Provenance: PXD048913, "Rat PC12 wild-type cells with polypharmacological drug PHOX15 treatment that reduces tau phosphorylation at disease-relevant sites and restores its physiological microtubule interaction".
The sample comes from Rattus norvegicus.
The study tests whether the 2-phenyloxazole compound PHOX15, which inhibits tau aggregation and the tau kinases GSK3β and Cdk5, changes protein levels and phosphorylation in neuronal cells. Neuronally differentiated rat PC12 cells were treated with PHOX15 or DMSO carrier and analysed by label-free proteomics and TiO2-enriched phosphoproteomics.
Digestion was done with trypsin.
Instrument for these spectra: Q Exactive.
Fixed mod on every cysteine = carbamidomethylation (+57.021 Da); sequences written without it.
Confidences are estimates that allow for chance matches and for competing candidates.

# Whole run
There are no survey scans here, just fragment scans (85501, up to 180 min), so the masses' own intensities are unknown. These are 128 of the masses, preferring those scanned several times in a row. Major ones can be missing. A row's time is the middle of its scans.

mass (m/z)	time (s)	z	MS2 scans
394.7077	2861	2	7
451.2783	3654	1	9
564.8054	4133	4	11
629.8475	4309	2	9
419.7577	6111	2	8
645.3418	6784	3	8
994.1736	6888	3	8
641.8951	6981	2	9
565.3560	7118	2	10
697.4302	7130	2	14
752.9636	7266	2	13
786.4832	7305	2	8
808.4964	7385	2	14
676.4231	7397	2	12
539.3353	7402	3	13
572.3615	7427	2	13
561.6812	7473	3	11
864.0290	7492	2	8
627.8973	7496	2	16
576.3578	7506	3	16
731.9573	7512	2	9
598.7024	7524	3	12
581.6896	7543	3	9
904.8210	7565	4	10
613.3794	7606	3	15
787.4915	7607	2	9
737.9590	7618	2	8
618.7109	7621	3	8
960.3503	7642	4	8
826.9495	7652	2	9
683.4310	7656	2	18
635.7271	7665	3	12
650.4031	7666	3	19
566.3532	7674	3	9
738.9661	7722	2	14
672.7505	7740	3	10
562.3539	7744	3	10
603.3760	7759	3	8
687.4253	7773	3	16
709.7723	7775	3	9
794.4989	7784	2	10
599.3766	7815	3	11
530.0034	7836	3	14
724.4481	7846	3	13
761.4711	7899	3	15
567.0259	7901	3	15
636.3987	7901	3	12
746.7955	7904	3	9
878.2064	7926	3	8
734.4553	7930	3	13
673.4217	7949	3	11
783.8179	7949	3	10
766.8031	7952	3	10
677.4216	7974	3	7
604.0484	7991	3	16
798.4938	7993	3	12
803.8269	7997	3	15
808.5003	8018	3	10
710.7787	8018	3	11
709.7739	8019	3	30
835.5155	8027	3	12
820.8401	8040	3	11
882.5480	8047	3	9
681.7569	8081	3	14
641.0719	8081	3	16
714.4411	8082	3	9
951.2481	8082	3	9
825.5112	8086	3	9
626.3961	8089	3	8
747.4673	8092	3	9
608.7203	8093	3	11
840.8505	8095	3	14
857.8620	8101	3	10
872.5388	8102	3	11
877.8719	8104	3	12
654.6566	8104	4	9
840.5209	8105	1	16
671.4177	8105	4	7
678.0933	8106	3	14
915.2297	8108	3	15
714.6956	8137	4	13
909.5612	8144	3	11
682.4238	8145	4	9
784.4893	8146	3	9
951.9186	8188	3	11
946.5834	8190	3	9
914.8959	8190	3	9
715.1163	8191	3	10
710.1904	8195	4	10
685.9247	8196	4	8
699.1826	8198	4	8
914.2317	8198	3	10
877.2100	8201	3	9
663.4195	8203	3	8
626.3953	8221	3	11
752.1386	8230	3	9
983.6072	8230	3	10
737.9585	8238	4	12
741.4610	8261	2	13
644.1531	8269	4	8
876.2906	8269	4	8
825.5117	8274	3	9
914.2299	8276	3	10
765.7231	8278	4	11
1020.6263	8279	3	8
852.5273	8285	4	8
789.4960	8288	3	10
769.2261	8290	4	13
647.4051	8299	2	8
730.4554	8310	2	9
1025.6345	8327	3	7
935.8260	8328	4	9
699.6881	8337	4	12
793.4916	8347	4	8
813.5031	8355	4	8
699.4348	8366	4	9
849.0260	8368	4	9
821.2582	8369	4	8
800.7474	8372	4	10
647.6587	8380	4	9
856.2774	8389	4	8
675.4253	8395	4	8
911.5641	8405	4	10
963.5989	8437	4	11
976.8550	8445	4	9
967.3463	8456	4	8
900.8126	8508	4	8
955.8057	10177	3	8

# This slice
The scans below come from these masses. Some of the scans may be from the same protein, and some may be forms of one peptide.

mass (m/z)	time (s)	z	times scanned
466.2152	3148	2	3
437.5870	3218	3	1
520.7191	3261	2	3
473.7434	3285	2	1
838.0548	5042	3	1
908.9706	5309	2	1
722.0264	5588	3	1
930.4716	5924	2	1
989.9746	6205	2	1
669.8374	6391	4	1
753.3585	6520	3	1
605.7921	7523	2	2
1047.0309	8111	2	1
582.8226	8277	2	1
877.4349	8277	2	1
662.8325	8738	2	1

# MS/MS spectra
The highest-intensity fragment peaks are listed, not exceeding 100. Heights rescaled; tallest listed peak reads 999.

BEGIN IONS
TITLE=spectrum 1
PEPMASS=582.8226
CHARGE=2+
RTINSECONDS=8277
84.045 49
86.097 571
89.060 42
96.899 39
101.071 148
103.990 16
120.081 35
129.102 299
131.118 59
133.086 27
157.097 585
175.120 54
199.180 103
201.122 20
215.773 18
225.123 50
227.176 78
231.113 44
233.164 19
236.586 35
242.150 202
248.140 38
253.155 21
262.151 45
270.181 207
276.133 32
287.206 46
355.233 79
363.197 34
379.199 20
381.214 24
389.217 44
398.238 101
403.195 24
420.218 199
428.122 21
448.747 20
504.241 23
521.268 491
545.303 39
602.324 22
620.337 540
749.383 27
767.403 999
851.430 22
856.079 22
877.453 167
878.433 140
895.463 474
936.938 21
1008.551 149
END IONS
Matched peaks: [(84.045, "immonium Q-17"), (86.097, "immonium L/I"), (101.071, "immonium Q"), (120.081, "immonium F"), (129.102, "a1"), (157.097, "b1"), (175.120, "y1"), (201.122, "VT internal"), (242.150, "LQ internal"), (248.140, "QF-28 internal"), (262.151, "y2"), (270.181, "b2"), (276.133, "QF internal"), (363.197, "y3"), (381.214, "b3-17"), (389.217, "LQF internal"), (398.238, "b3"), (403.195, "y4-17"), (420.218, "y4"), (504.241, "y5-17"), (521.268, "y5"), (545.303, "b4"), (602.324, "y6-18"), (620.337, "y6"), (749.383, "y7-18"), (767.403, "y7"), (877.453, "y8-18"), (878.433, "y8-17"), (895.463, "y8"), (1008.551, "y9")]
Top hit: [+43.0058]-LLQFVTGTSR
Posterior probability: 0.80
Source protein: E3 ubiquitin-protein ligase NEDD4 (Nedd4, Q62940), if the peptide is right

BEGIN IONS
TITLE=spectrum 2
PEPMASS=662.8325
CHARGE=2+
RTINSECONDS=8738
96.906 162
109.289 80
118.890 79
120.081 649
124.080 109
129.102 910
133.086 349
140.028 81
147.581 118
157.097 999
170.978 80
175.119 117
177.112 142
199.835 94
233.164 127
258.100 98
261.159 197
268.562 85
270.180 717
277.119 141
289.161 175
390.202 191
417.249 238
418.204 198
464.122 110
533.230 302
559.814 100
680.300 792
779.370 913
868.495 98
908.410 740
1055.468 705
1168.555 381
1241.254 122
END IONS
Matched peaks: [(120.081, "immonium F"), (129.102, "a1"), (157.097, "b1"), (175.119, "y1"), (233.164, "LF-28 internal"), (261.159, "LF internal"), (270.180, "b2"), (277.119, "FE internal"), (289.161, "y2"), (390.202, "LFE internal"), (417.249, "b3"), (418.204, "y3"), (533.230, "y4"), (680.300, "y5"), (779.370, "y6"), (908.410, "y7"), (1055.468, "y8"), (1168.555, "y9")]
Top hit: [+43.0058]-ILFEVFDENR
Posterior probability: 0.45
Other contenders: [+43.0058]-LLFEVFDENR, 0.45
The sequence fits with Ile and with Leu.
Source protein: E3 ubiquitin-protein ligase NEDD4 (Nedd4, Q62940)

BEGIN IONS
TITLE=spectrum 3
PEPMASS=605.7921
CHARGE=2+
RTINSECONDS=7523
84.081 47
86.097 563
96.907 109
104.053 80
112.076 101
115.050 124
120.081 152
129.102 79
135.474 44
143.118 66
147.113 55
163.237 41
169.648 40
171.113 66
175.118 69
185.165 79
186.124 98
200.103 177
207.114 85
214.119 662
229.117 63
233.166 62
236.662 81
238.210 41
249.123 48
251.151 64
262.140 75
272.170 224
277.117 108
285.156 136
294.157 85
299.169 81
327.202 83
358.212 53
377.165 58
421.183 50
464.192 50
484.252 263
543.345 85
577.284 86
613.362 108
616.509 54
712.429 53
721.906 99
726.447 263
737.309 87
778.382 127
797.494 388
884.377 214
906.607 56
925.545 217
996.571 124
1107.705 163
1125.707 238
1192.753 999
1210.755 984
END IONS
Matched peaks: none
Top hit: no confident match

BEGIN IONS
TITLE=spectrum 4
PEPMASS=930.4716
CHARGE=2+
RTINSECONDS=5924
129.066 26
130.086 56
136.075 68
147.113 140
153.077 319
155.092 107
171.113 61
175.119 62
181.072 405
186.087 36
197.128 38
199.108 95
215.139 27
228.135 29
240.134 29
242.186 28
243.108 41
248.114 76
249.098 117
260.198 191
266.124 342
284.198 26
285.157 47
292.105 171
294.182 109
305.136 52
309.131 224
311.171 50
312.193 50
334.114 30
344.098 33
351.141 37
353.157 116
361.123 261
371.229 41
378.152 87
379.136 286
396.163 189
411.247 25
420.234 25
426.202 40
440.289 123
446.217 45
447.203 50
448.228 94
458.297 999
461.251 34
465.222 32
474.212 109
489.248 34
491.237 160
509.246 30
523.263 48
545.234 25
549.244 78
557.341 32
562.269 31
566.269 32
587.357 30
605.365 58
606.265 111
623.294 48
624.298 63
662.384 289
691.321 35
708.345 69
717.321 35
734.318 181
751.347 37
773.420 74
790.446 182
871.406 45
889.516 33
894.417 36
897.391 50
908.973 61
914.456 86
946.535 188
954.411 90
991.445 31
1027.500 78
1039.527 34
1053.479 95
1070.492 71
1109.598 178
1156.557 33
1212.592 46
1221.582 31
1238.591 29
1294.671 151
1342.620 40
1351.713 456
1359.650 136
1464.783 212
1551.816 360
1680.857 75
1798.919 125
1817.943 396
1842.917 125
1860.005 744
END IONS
Matched peaks: [(130.086, "y1-17"), (136.075, "immonium Y"), (147.113, "y1"), (153.077, "a1"), (171.113, "LG internal"), (181.072, "b1"), (186.087, "GQ internal"), (197.128, "TI-18 internal"), (199.108, "PT internal"), (215.139, "TI internal"), (228.135, "VQ internal"), (242.186, "y2-18"), (243.108, "GGQ internal"), (260.198, "y2"), (285.157, "GVQ internal"), (292.105, "b2-17"), (294.182, "PTI-18 internal"), (309.131, "b2"), (312.193, "PTI internal"), (378.152, "b3-18"), (379.136, "b3-17"), (396.163, "b3"), (440.289, "y4-18"), (458.297, "y4"), (491.237, "b4-18"), (509.246, "b4"), (549.244, "b5-17"), (566.269, "b5"), (587.357, "y5-18"), (605.365, "y5"), (606.265, "b6-17"), (623.294, "b6"), (662.384, "y6"), (734.318, "b7-17"), (751.347, "b7"), (773.420, "y7-17"), (790.446, "y7"), (889.516, "y8"), (897.391, "b8-17"), (946.535, "y9"), (954.411, "b9-17"), (1053.479, "b10-17"), (1070.492, "b10"), (1109.598, "y10"), (1294.671, "y12"), (1464.783, "y14"), (1551.816, "y15")]
Top hit: [+43.0058]-HQSLGGQYGVQGFPTIK
Posterior probability: 0.90
Source protein: Protein disulfide-isomerase A6 (Pdia6, Q63081)

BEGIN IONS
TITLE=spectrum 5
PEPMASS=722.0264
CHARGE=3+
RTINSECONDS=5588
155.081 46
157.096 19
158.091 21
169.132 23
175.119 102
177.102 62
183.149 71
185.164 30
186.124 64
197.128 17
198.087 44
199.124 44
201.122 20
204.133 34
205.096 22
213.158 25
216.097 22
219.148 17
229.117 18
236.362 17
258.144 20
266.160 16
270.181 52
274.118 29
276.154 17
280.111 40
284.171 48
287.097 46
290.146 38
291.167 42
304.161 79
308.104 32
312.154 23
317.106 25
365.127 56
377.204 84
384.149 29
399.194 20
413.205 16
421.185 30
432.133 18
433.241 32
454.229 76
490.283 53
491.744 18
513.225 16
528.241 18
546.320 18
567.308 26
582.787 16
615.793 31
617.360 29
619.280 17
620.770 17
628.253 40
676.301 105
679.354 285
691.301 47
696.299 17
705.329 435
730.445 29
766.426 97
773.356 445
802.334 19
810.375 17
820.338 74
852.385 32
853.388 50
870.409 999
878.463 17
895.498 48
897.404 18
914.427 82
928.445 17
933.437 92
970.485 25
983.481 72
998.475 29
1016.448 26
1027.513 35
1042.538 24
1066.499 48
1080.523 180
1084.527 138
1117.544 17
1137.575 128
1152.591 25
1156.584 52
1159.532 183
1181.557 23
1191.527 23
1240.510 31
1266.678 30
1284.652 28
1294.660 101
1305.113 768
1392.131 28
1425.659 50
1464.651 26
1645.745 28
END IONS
Matched peaks: [(158.091, "y1-17"), (175.119, "y1"), (186.124, "b2"), (304.161, "y2"), (312.154, "PVD internal"), (317.106, "DSN internal"), (413.205, "TPVD internal"), (432.133, "DSND internal"), (582.787, "b12-17^2+"), (619.280, "y4"), (628.253, "PVDSND internal"), (676.301, "y5"), (696.299, "PPGWEE internal"), (773.356, "y6"), (852.385, "y7-18"), (853.388, "y7-17"), (870.409, "y7"), (897.404, "b9-17"), (914.427, "b9"), (983.481, "y8"), (1027.513, "b10"), (1066.499, "b11-18"), (1084.527, "b11"), (1137.575, "y10"), (1181.557, "b12"), (1294.660, "b13")]
Top hit: GKTPVDSNDLGPLPPGWEER
Posterior probability: 0.99
Source protein: E3 ubiquitin-protein ligase NEDD4 (Nedd4, Q62940)

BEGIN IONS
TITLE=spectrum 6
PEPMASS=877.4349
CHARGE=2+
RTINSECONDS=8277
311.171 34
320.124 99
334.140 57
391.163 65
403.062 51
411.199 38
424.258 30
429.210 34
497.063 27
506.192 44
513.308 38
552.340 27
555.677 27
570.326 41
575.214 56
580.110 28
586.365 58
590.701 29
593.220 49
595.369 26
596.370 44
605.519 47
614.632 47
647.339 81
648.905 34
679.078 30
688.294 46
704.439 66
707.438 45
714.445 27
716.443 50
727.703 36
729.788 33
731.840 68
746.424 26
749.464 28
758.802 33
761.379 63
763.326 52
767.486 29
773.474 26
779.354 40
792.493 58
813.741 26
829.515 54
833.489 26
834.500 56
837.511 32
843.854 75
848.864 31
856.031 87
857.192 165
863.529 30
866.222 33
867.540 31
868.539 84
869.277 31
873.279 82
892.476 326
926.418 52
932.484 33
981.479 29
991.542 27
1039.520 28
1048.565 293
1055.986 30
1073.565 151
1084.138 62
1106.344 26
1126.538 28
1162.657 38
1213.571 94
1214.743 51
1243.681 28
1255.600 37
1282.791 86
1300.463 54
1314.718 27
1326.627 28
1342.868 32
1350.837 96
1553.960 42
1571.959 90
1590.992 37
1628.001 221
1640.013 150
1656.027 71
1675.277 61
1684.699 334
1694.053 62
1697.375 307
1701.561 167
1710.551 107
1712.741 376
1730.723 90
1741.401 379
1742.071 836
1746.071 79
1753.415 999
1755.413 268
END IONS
Matched peaks: [(320.124, "b2"), (391.163, "b3"), (506.192, "b4"), (575.214, "b5-18"), (593.220, "b5"), (688.294, "b6-18"), (763.326, "b7"), (892.476, "y8"), (991.542, "y9"), (1048.565, "y10")]
Top hit: [+43.0058]-EFADSLGVPFLETSAK
Posterior probability: 0.40
Source protein: Ras-related protein Rab-1B (Rab1b, P10536), if the peptide is right

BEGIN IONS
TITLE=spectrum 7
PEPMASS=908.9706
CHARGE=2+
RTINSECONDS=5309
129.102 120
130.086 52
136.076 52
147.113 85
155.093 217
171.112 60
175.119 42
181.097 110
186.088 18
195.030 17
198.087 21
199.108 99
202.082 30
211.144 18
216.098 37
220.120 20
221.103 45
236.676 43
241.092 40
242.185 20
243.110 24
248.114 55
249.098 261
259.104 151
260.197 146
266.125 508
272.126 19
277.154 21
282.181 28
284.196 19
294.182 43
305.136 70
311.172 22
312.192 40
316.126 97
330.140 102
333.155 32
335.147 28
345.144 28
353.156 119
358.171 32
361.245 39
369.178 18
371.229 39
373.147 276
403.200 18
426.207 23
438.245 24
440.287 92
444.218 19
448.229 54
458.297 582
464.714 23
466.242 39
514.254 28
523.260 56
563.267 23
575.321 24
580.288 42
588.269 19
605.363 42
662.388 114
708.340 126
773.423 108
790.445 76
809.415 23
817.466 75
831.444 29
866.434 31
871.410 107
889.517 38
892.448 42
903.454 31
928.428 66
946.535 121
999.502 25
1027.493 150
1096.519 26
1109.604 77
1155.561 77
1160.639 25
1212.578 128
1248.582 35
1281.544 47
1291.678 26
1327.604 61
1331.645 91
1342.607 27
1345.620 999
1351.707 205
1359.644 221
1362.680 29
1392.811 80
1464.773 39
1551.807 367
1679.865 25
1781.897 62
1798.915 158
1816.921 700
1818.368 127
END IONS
Compared with scan 4, the neutral mass is about 43.00 Da lighter. Recurring here: scan 4's y5, y6, y7, y8, y9, y10, y14 and y15. Moved by the same mass: that scan's b2 to 266.125, b3 to 353.156, b4 to 466.242, b5 to 523.260, b6 to 580.288.
Matched peaks: [(129.102, "y1-18"), (130.086, "y1-17"), (136.076, "immonium Y"), (147.113, "y1"), (171.112, "LG internal"), (181.097, "PT-18 internal"), (186.088, "GQ internal"), (198.087, "QS-18 internal"), (199.108, "PT internal"), (216.098, "QS internal"), (242.185, "y2-18"), (243.110, "GGQ internal"), (248.114, "b2-18"), (249.098, "b2-17"), (260.197, "y2"), (266.125, "b2"), (294.182, "PTI-18 internal"), (312.192, "PTI internal"), (333.155, "QGF internal"), (335.147, "b3-18"), (353.156, "b3"), (361.245, "y3"), (403.200, "GFPT internal"), (438.245, "a4"), (440.287, "y4-18"), (448.229, "b4-18"), (458.297, "y4"), (464.714, "b9^2+"), (466.242, "b4"), (514.254, "b10^2+"), (523.260, "b5"), (563.267, "b6-17"), (580.288, "b6"), (605.363, "y5"), (662.388, "y6"), (708.340, "b7"), (773.423, "y7-17"), (790.445, "y7"), (831.444, "y16-18^2+"), (871.410, "b8"), (889.517, "y8"), (928.428, "b9"), (946.535, "y9"), (999.502, "a10"), (1027.493, "b10"), (1109.604, "y10"), (1155.561, "b11"), (1212.578, "b12"), (1331.645, "a13"), (1342.607, "b13-17"), (1351.707, "y13"), (1359.644, "b13"), (1464.773, "y14"), (1551.807, "y15"), (1679.865, "y16")]
Top hit: HQSLGGQYGVQGFPTIK
Posterior probability: 0.99
Source protein: Protein disulfide-isomerase A6 (Pdia6, Q63081)

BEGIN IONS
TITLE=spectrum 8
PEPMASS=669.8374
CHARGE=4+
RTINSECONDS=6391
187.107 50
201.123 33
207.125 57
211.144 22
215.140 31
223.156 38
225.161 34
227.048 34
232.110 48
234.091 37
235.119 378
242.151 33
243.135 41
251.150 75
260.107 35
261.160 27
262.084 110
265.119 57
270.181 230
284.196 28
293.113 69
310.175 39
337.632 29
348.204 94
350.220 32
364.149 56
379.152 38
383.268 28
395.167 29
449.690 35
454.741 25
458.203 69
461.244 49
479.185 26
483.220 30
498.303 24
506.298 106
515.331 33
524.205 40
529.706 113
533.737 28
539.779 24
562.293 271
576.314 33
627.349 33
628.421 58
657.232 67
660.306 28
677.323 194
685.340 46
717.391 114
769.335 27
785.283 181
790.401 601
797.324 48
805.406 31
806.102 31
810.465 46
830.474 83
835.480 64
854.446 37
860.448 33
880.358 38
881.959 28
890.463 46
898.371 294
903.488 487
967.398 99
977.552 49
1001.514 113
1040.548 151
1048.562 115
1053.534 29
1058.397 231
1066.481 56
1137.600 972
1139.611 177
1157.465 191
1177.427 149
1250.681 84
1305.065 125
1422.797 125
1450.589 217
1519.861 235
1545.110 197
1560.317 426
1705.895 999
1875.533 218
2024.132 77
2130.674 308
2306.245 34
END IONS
Matched peaks: [(207.125, "PH-28 internal"), (211.144, "LP internal"), (223.156, "HI-28 internal"), (232.110, "CV-28 internal"), (234.091, "a2"), (235.119, "PH internal"), (242.151, "QL internal"), (251.150, "HI internal"), (260.107, "CV internal"), (262.084, "b2"), (270.181, "VVA internal"), (284.196, "AVL internal"), (348.204, "LPH internal"), (395.167, "EHQ internal"), (449.690, "b7^2+"), (461.244, "y5"), (524.205, "EEHQ internal"), (529.706, "b8^2+"), (562.293, "y6"), (576.314, "PHILD internal"), (657.232, "b5"), (660.306, "y7-17"), (677.323, "y7"), (785.283, "b6"), (790.401, "y8"), (880.358, "b7-18"), (898.371, "b7"), (903.488, "y9"), (1040.548, "y10"), (1058.397, "b8"), (1137.600, "y11"), (1157.465, "b9"), (1250.681, "y12"), (1519.861, "y15")]
Top hit: TCEEHQLCVVAVLPHILDTGATGR
Posterior probability: 0.99
Source protein: Protein disulfide-isomerase A6 (Pdia6, Q63081)

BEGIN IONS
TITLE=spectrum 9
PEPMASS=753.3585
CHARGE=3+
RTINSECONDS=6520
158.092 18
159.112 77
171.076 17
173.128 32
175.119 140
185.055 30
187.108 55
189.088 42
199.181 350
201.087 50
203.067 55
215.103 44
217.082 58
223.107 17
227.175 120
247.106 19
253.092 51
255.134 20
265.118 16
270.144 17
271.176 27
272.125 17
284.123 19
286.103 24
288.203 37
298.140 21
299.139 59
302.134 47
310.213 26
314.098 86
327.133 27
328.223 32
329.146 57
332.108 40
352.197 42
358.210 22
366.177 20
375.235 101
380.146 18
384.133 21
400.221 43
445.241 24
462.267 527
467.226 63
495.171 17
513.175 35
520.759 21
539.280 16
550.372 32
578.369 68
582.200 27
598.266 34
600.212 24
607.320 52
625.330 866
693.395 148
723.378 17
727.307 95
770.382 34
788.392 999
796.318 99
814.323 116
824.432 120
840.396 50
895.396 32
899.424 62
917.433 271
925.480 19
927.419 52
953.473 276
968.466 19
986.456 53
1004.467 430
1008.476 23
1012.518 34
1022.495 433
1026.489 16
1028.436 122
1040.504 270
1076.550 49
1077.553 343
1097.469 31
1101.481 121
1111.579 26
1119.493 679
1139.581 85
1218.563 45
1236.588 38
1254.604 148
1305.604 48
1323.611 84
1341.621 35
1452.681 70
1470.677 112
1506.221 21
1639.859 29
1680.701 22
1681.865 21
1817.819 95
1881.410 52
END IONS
Matched peaks: [(158.092, "y1-17"), (159.112, "SV-28 internal"), (175.119, "y1"), (185.055, "DS-18 internal"), (187.108, "SV internal"), (189.088, "ES-28 internal"), (199.181, "a2"), (203.067, "DS internal"), (215.103, "VD internal"), (217.082, "ES internal"), (227.175, "b2"), (253.092, "HD internal"), (271.176, "y2-17"), (284.123, "SVD-18 internal"), (288.203, "y2"), (299.139, "YY-28 internal"), (302.134, "SVD internal"), (310.213, "b3-18"), (314.098, "DSE-18 internal"), (327.133, "YY internal"), (328.223, "b3"), (332.108, "DSE internal"), (352.197, "TLH internal"), (358.210, "y3-17"), (366.177, "LHD internal"), (375.235, "y3"), (380.146, "SEY internal"), (384.133, "HDM internal"), (445.241, "y4-17"), (462.267, "y4"), (467.226, "TLHD internal"), (495.171, "DSEY internal"), (513.175, "HDME internal"), (520.759, "b9^2+"), (550.372, "a5"), (578.369, "b5"), (607.320, "y5-18"), (625.330, "y5"), (693.395, "b6"), (770.382, "y6-18"), (788.392, "y6"), (824.432, "b7"), (899.424, "y7-18"), (917.433, "y7"), (925.480, "a8"), (953.473, "b8"), (986.456, "y8-18"), (1004.467, "y8"), (1012.518, "a9"), (1022.495, "b9-18"), (1040.504, "b9"), (1101.481, "y9-18"), (1111.579, "a10"), (1119.493, "y9"), (1139.581, "b10"), (1218.563, "y10"), (1236.588, "b11-18"), (1254.604, "b11"), (1305.604, "y11"), (1470.677, "b13"), (1680.701, "y14")]
Top hit: LITLHDMESVDSEYYSSLR
Posterior probability: 0.99
Source protein: E3 ubiquitin-protein ligase NEDD4 (Nedd4, Q62940)

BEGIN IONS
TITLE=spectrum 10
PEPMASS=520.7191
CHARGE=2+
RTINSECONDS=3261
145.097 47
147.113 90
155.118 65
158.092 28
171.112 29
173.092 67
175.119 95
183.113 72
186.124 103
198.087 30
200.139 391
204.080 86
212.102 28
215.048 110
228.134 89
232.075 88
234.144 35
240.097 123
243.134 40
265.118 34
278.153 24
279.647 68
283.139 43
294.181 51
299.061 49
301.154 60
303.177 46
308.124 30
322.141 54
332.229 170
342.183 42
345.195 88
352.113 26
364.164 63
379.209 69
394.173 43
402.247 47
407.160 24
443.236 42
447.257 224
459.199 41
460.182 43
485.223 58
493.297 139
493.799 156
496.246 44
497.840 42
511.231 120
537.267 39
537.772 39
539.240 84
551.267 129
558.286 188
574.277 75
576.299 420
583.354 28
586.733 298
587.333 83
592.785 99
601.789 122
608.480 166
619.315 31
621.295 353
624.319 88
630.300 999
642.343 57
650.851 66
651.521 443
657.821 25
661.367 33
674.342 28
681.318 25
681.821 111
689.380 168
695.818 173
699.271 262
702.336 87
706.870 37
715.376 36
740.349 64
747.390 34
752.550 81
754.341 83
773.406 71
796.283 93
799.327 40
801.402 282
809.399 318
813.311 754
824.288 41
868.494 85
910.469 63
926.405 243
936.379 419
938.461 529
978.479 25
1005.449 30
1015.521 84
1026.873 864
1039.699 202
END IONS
Matched peaks: [(158.092, "y1-17"), (175.119, "y1"), (200.139, "a2"), (228.134, "b2"), (379.209, "y3"), (407.160, "y6^2+"), (539.240, "y4"), (699.271, "y5"), (796.283, "y6-17"), (813.311, "y6"), (926.405, "y7")]
Top hit: NLNCCGFR
Posterior probability: 0.90
Source protein: Tetraspanin-13 (Tspan13, Q5FVL6)
Likely also present: RGQTCVVHYTGMLEDGKK, 4+, precursor 520.51. Ions: y1 147.113, y3 332.229, b4 443.236, y4 447.257, y5 576.299, y6 689.380, b6 702.336, b7 801.402, b8 938.461

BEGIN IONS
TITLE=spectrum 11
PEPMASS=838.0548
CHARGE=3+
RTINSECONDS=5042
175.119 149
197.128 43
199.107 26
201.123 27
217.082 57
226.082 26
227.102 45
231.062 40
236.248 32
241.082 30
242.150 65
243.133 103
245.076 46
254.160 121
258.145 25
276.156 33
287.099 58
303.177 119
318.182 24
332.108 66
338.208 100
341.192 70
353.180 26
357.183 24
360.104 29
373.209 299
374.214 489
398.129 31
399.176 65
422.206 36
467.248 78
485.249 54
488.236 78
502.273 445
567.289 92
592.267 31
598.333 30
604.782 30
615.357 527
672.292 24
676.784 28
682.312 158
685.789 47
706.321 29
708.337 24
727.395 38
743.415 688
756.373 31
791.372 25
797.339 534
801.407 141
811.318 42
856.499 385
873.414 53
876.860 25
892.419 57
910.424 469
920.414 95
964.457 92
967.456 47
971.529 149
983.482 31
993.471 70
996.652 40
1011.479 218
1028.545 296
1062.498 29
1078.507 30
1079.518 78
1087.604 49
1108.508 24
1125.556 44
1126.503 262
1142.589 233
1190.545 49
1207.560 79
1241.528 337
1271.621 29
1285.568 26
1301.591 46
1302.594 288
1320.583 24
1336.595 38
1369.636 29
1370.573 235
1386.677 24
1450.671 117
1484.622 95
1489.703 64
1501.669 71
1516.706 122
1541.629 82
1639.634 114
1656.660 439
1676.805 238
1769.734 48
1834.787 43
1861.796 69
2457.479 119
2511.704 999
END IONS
Matched peaks: [(175.119, "y1"), (199.107, "PE-28 internal"), (217.082, "TD internal"), (227.102, "PE internal"), (231.062, "DD internal"), (242.150, "IQ internal"), (245.076, "ED internal"), (254.160, "b2"), (287.099, "NGD internal"), (303.177, "y2"), (332.108, "TDD internal"), (341.192, "b3"), (357.183, "y3-17"), (360.104, "EDD internal"), (374.214, "y3"), (399.176, "b7^2+"), (485.249, "y4-17"), (502.273, "y4"), (567.289, "b5"), (598.333, "y5-17"), (615.357, "y5"), (676.784, "b12-18^2+"), (682.312, "b6"), (685.789, "b12^2+"), (743.415, "y6"), (797.339, "b7"), (856.499, "y7"), (876.860, "b16-17^2+"), (892.419, "b8-18"), (910.424, "b8"), (971.529, "y8"), (983.482, "a9"), (993.471, "b9-18"), (1011.479, "b9"), (1028.545, "y9"), (1125.556, "y10-17"), (1126.503, "b10"), (1142.589, "y10"), (1241.528, "b11"), (1271.621, "y11"), (1369.636, "y12-17"), (1370.573, "b12"), (1386.677, "y12"), (1484.622, "b13"), (1501.669, "y13"), (1541.629, "b14"), (1639.634, "b15-17"), (1656.660, "b15"), (1769.734, "b16")]
Top hit: RPSPEDDLTDDENGDIQLQAQR
Posterior probability: 0.99
Source protein: a variant or close relative of E3 ubiquitin-protein ligase NEDD4 (Nedd4, Q62940)

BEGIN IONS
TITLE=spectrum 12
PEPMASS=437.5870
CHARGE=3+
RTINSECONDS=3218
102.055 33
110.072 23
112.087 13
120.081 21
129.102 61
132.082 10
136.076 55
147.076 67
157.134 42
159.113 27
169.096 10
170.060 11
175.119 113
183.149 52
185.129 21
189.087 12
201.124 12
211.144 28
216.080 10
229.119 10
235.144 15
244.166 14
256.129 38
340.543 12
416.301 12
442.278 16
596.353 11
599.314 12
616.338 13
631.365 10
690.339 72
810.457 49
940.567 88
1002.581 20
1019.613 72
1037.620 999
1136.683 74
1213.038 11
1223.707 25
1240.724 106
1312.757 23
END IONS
Matched peaks: [(112.087, "immonium R-17"), (147.076, "a2"), (175.119, "y1"), (183.149, "PL-28 internal"), (211.144, "PL internal"), (256.129, "b3-18"), (442.278, "y4"), (596.353, "PLTQR internal"), (810.457, "y7-17"), (940.567, "y8"), (1019.613, "y9-18"), (1037.620, "y9"), (1136.683, "y10"), (1223.707, "y11")]
Top hit: SSVPLTQRPGIR
Posterior probability: 0.90
Source protein: L antigen family member 3 (Lage3, A6KRQ5)

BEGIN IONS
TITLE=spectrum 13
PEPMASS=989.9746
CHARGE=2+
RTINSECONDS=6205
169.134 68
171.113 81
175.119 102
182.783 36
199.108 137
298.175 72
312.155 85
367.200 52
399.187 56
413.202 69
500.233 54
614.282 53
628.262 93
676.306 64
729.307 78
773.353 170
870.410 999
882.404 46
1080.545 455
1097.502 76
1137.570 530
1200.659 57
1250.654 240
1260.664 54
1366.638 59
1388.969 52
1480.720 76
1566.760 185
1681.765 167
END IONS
Compared with scan 5, the neutral mass is about 185.12 Da lighter. Recurring here: that scan's y1, y5, y6, y7 and y10. Moved by the same mass: that scan's b9 to 729.307 (b7 here).
Matched peaks: [(171.113, "a2"), (175.119, "y1"), (199.108, "b2"), (298.175, "b3"), (312.155, "PVD internal"), (399.187, "PVDS internal"), (413.202, "b4"), (500.233, "b5"), (614.282, "b6"), (628.262, "PVDSND internal"), (676.306, "y5"), (729.307, "b7"), (773.353, "y6"), (870.410, "y7"), (882.404, "y16-17^2+"), (1080.545, "y9"), (1137.570, "y10"), (1250.654, "y11"), (1566.760, "y14"), (1681.765, "y15")]
Top hit: TPVDSNDLGPLPPGWEER
Posterior probability: 0.99
Source protein: E3 ubiquitin-protein ligase NEDD4 (Nedd4, Q62940)

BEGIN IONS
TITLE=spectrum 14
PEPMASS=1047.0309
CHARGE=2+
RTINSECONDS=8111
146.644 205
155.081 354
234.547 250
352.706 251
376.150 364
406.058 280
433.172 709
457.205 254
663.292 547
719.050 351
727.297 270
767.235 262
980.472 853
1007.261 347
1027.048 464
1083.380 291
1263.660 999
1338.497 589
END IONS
Matched peaks: [(155.081, "b2"), (376.150, "PYD internal"), (433.172, "b4"), (663.292, "y6"), (980.472, "y9"), (1263.660, "y12")]
Top hit: GPYDVANLGLLFGLSENEGK
Posterior probability: 0.90
Source protein: Ribonuclease P/MRP subunit p30 (Rpp30, A0A8I6AG83)

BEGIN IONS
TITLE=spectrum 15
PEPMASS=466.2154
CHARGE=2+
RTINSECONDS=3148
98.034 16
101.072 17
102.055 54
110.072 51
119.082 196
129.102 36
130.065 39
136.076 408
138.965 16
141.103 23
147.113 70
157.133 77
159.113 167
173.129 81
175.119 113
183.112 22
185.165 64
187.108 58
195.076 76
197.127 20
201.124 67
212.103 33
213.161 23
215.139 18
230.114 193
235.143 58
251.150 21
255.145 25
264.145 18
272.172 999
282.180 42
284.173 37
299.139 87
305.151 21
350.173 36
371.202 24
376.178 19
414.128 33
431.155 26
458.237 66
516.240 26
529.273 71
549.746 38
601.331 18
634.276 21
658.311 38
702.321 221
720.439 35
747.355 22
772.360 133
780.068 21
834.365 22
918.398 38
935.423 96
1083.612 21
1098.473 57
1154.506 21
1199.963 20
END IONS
Matched peaks: [(101.072, "immonium Q"), (102.055, "immonium E"), (175.119, "y1"), (212.103, "b2-18"), (230.114, "b2"), (255.145, "y2-17"), (272.172, "y2"), (431.155, "WED internal"), (516.240, "y4"), (702.321, "y5")]
Top hit: TQWEDPR
Posterior probability: 0.95
Source protein: E3 ubiquitin-protein ligase NEDD4 (Nedd4, Q62940)
Likely also present: ISVYYNEASSHK, 3+, precursor 466.56. Ions: y1 147.113, b2 201.124, y2 284.173, y3 371.202, y4 458.237, y5 529.273, y6 658.311, y7 772.360, y8 935.423

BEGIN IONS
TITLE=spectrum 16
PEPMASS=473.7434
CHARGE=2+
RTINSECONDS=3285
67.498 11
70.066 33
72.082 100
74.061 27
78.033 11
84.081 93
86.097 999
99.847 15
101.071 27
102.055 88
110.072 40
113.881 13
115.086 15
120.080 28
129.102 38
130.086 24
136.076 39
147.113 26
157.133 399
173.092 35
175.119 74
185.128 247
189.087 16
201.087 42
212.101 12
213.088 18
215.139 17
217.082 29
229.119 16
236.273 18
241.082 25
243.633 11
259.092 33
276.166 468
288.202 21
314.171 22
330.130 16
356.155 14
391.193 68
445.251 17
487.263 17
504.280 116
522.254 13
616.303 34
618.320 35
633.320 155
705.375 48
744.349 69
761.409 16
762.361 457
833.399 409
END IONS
Matched peaks: [(74.061, "immonium T"), (86.097, "immonium L/I"), (102.055, "immonium E"), (157.133, "a2"), (173.092, "AE-28 internal"), (175.119, "y1"), (185.128, "b2"), (189.087, "DT-28 internal"), (201.087, "AE internal"), (217.082, "DT internal"), (229.119, "LD internal"), (241.082, "EE-18 internal"), (259.092, "EE internal"), (276.166, "y2"), (314.171, "b3"), (330.130, "AEE internal"), (391.193, "y3"), (504.280, "y4"), (633.320, "y5"), (744.349, "y6-18"), (762.361, "y6"), (833.399, "y7")]
Top hit: LAEELDTR
Posterior probability: 0.99
Source protein: E3 ubiquitin-protein ligase NEDD4 (Nedd4, Q62940)

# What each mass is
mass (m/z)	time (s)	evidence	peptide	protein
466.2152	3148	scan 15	TQWEDPR	Nedd4
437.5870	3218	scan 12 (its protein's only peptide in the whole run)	SSVPLTQRPGIR	Lage3 (rests on one peptide)
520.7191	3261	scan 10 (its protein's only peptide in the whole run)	NLNCCGFR	Tspan13 (rests on one peptide)
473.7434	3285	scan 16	LAEELDTR	Nedd4
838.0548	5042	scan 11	RPSPEDDLTDDENGDIQLQAQR	a variant or close relative of Nedd4
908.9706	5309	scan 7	HQSLGGQYGVQGFPTIK	Pdia6
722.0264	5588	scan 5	GKTPVDSNDLGPLPPGWEER	Nedd4
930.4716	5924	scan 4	[+43.0058]-HQSLGGQYGVQGFPTIK	Pdia6
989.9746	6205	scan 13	TPVDSNDLGPLPPGWEER	Nedd4
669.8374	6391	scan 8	TCEEHQLCVVAVLPHILDTGATGR	Pdia6
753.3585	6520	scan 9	LITLHDMESVDSEYYSSLR	Nedd4
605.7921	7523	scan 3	no label	-
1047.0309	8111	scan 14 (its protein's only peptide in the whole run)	GPYDVANLGLLFGLSENEGK	Rpp30 (rests on one peptide)
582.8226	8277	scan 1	[+43.0058]-LLQFVTGTSR (uncertain)	Nedd4, if the peptide is right
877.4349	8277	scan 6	[+43.0058]-EFADSLGVPFLETSAK (only a guess)	Rab1b, if the peptide is right
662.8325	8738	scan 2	[+43.0058]-ILFEVFDENR (I or L uncertain)	Nedd4

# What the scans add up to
- Scans 2, 5, 9, 11, 13, 15 and 16: 7 peptides of E3 ubiquitin-protein ligase NEDD4 (Nedd4, Q62940) or of its close relatives. Scan 1 may belong here too.
- Scans 4, 7 and 8: 2 peptides of Protein disulfide-isomerase A6 (Pdia6, Q63081). These scans cover residues 86-102 and 290-313 of its 440 residues.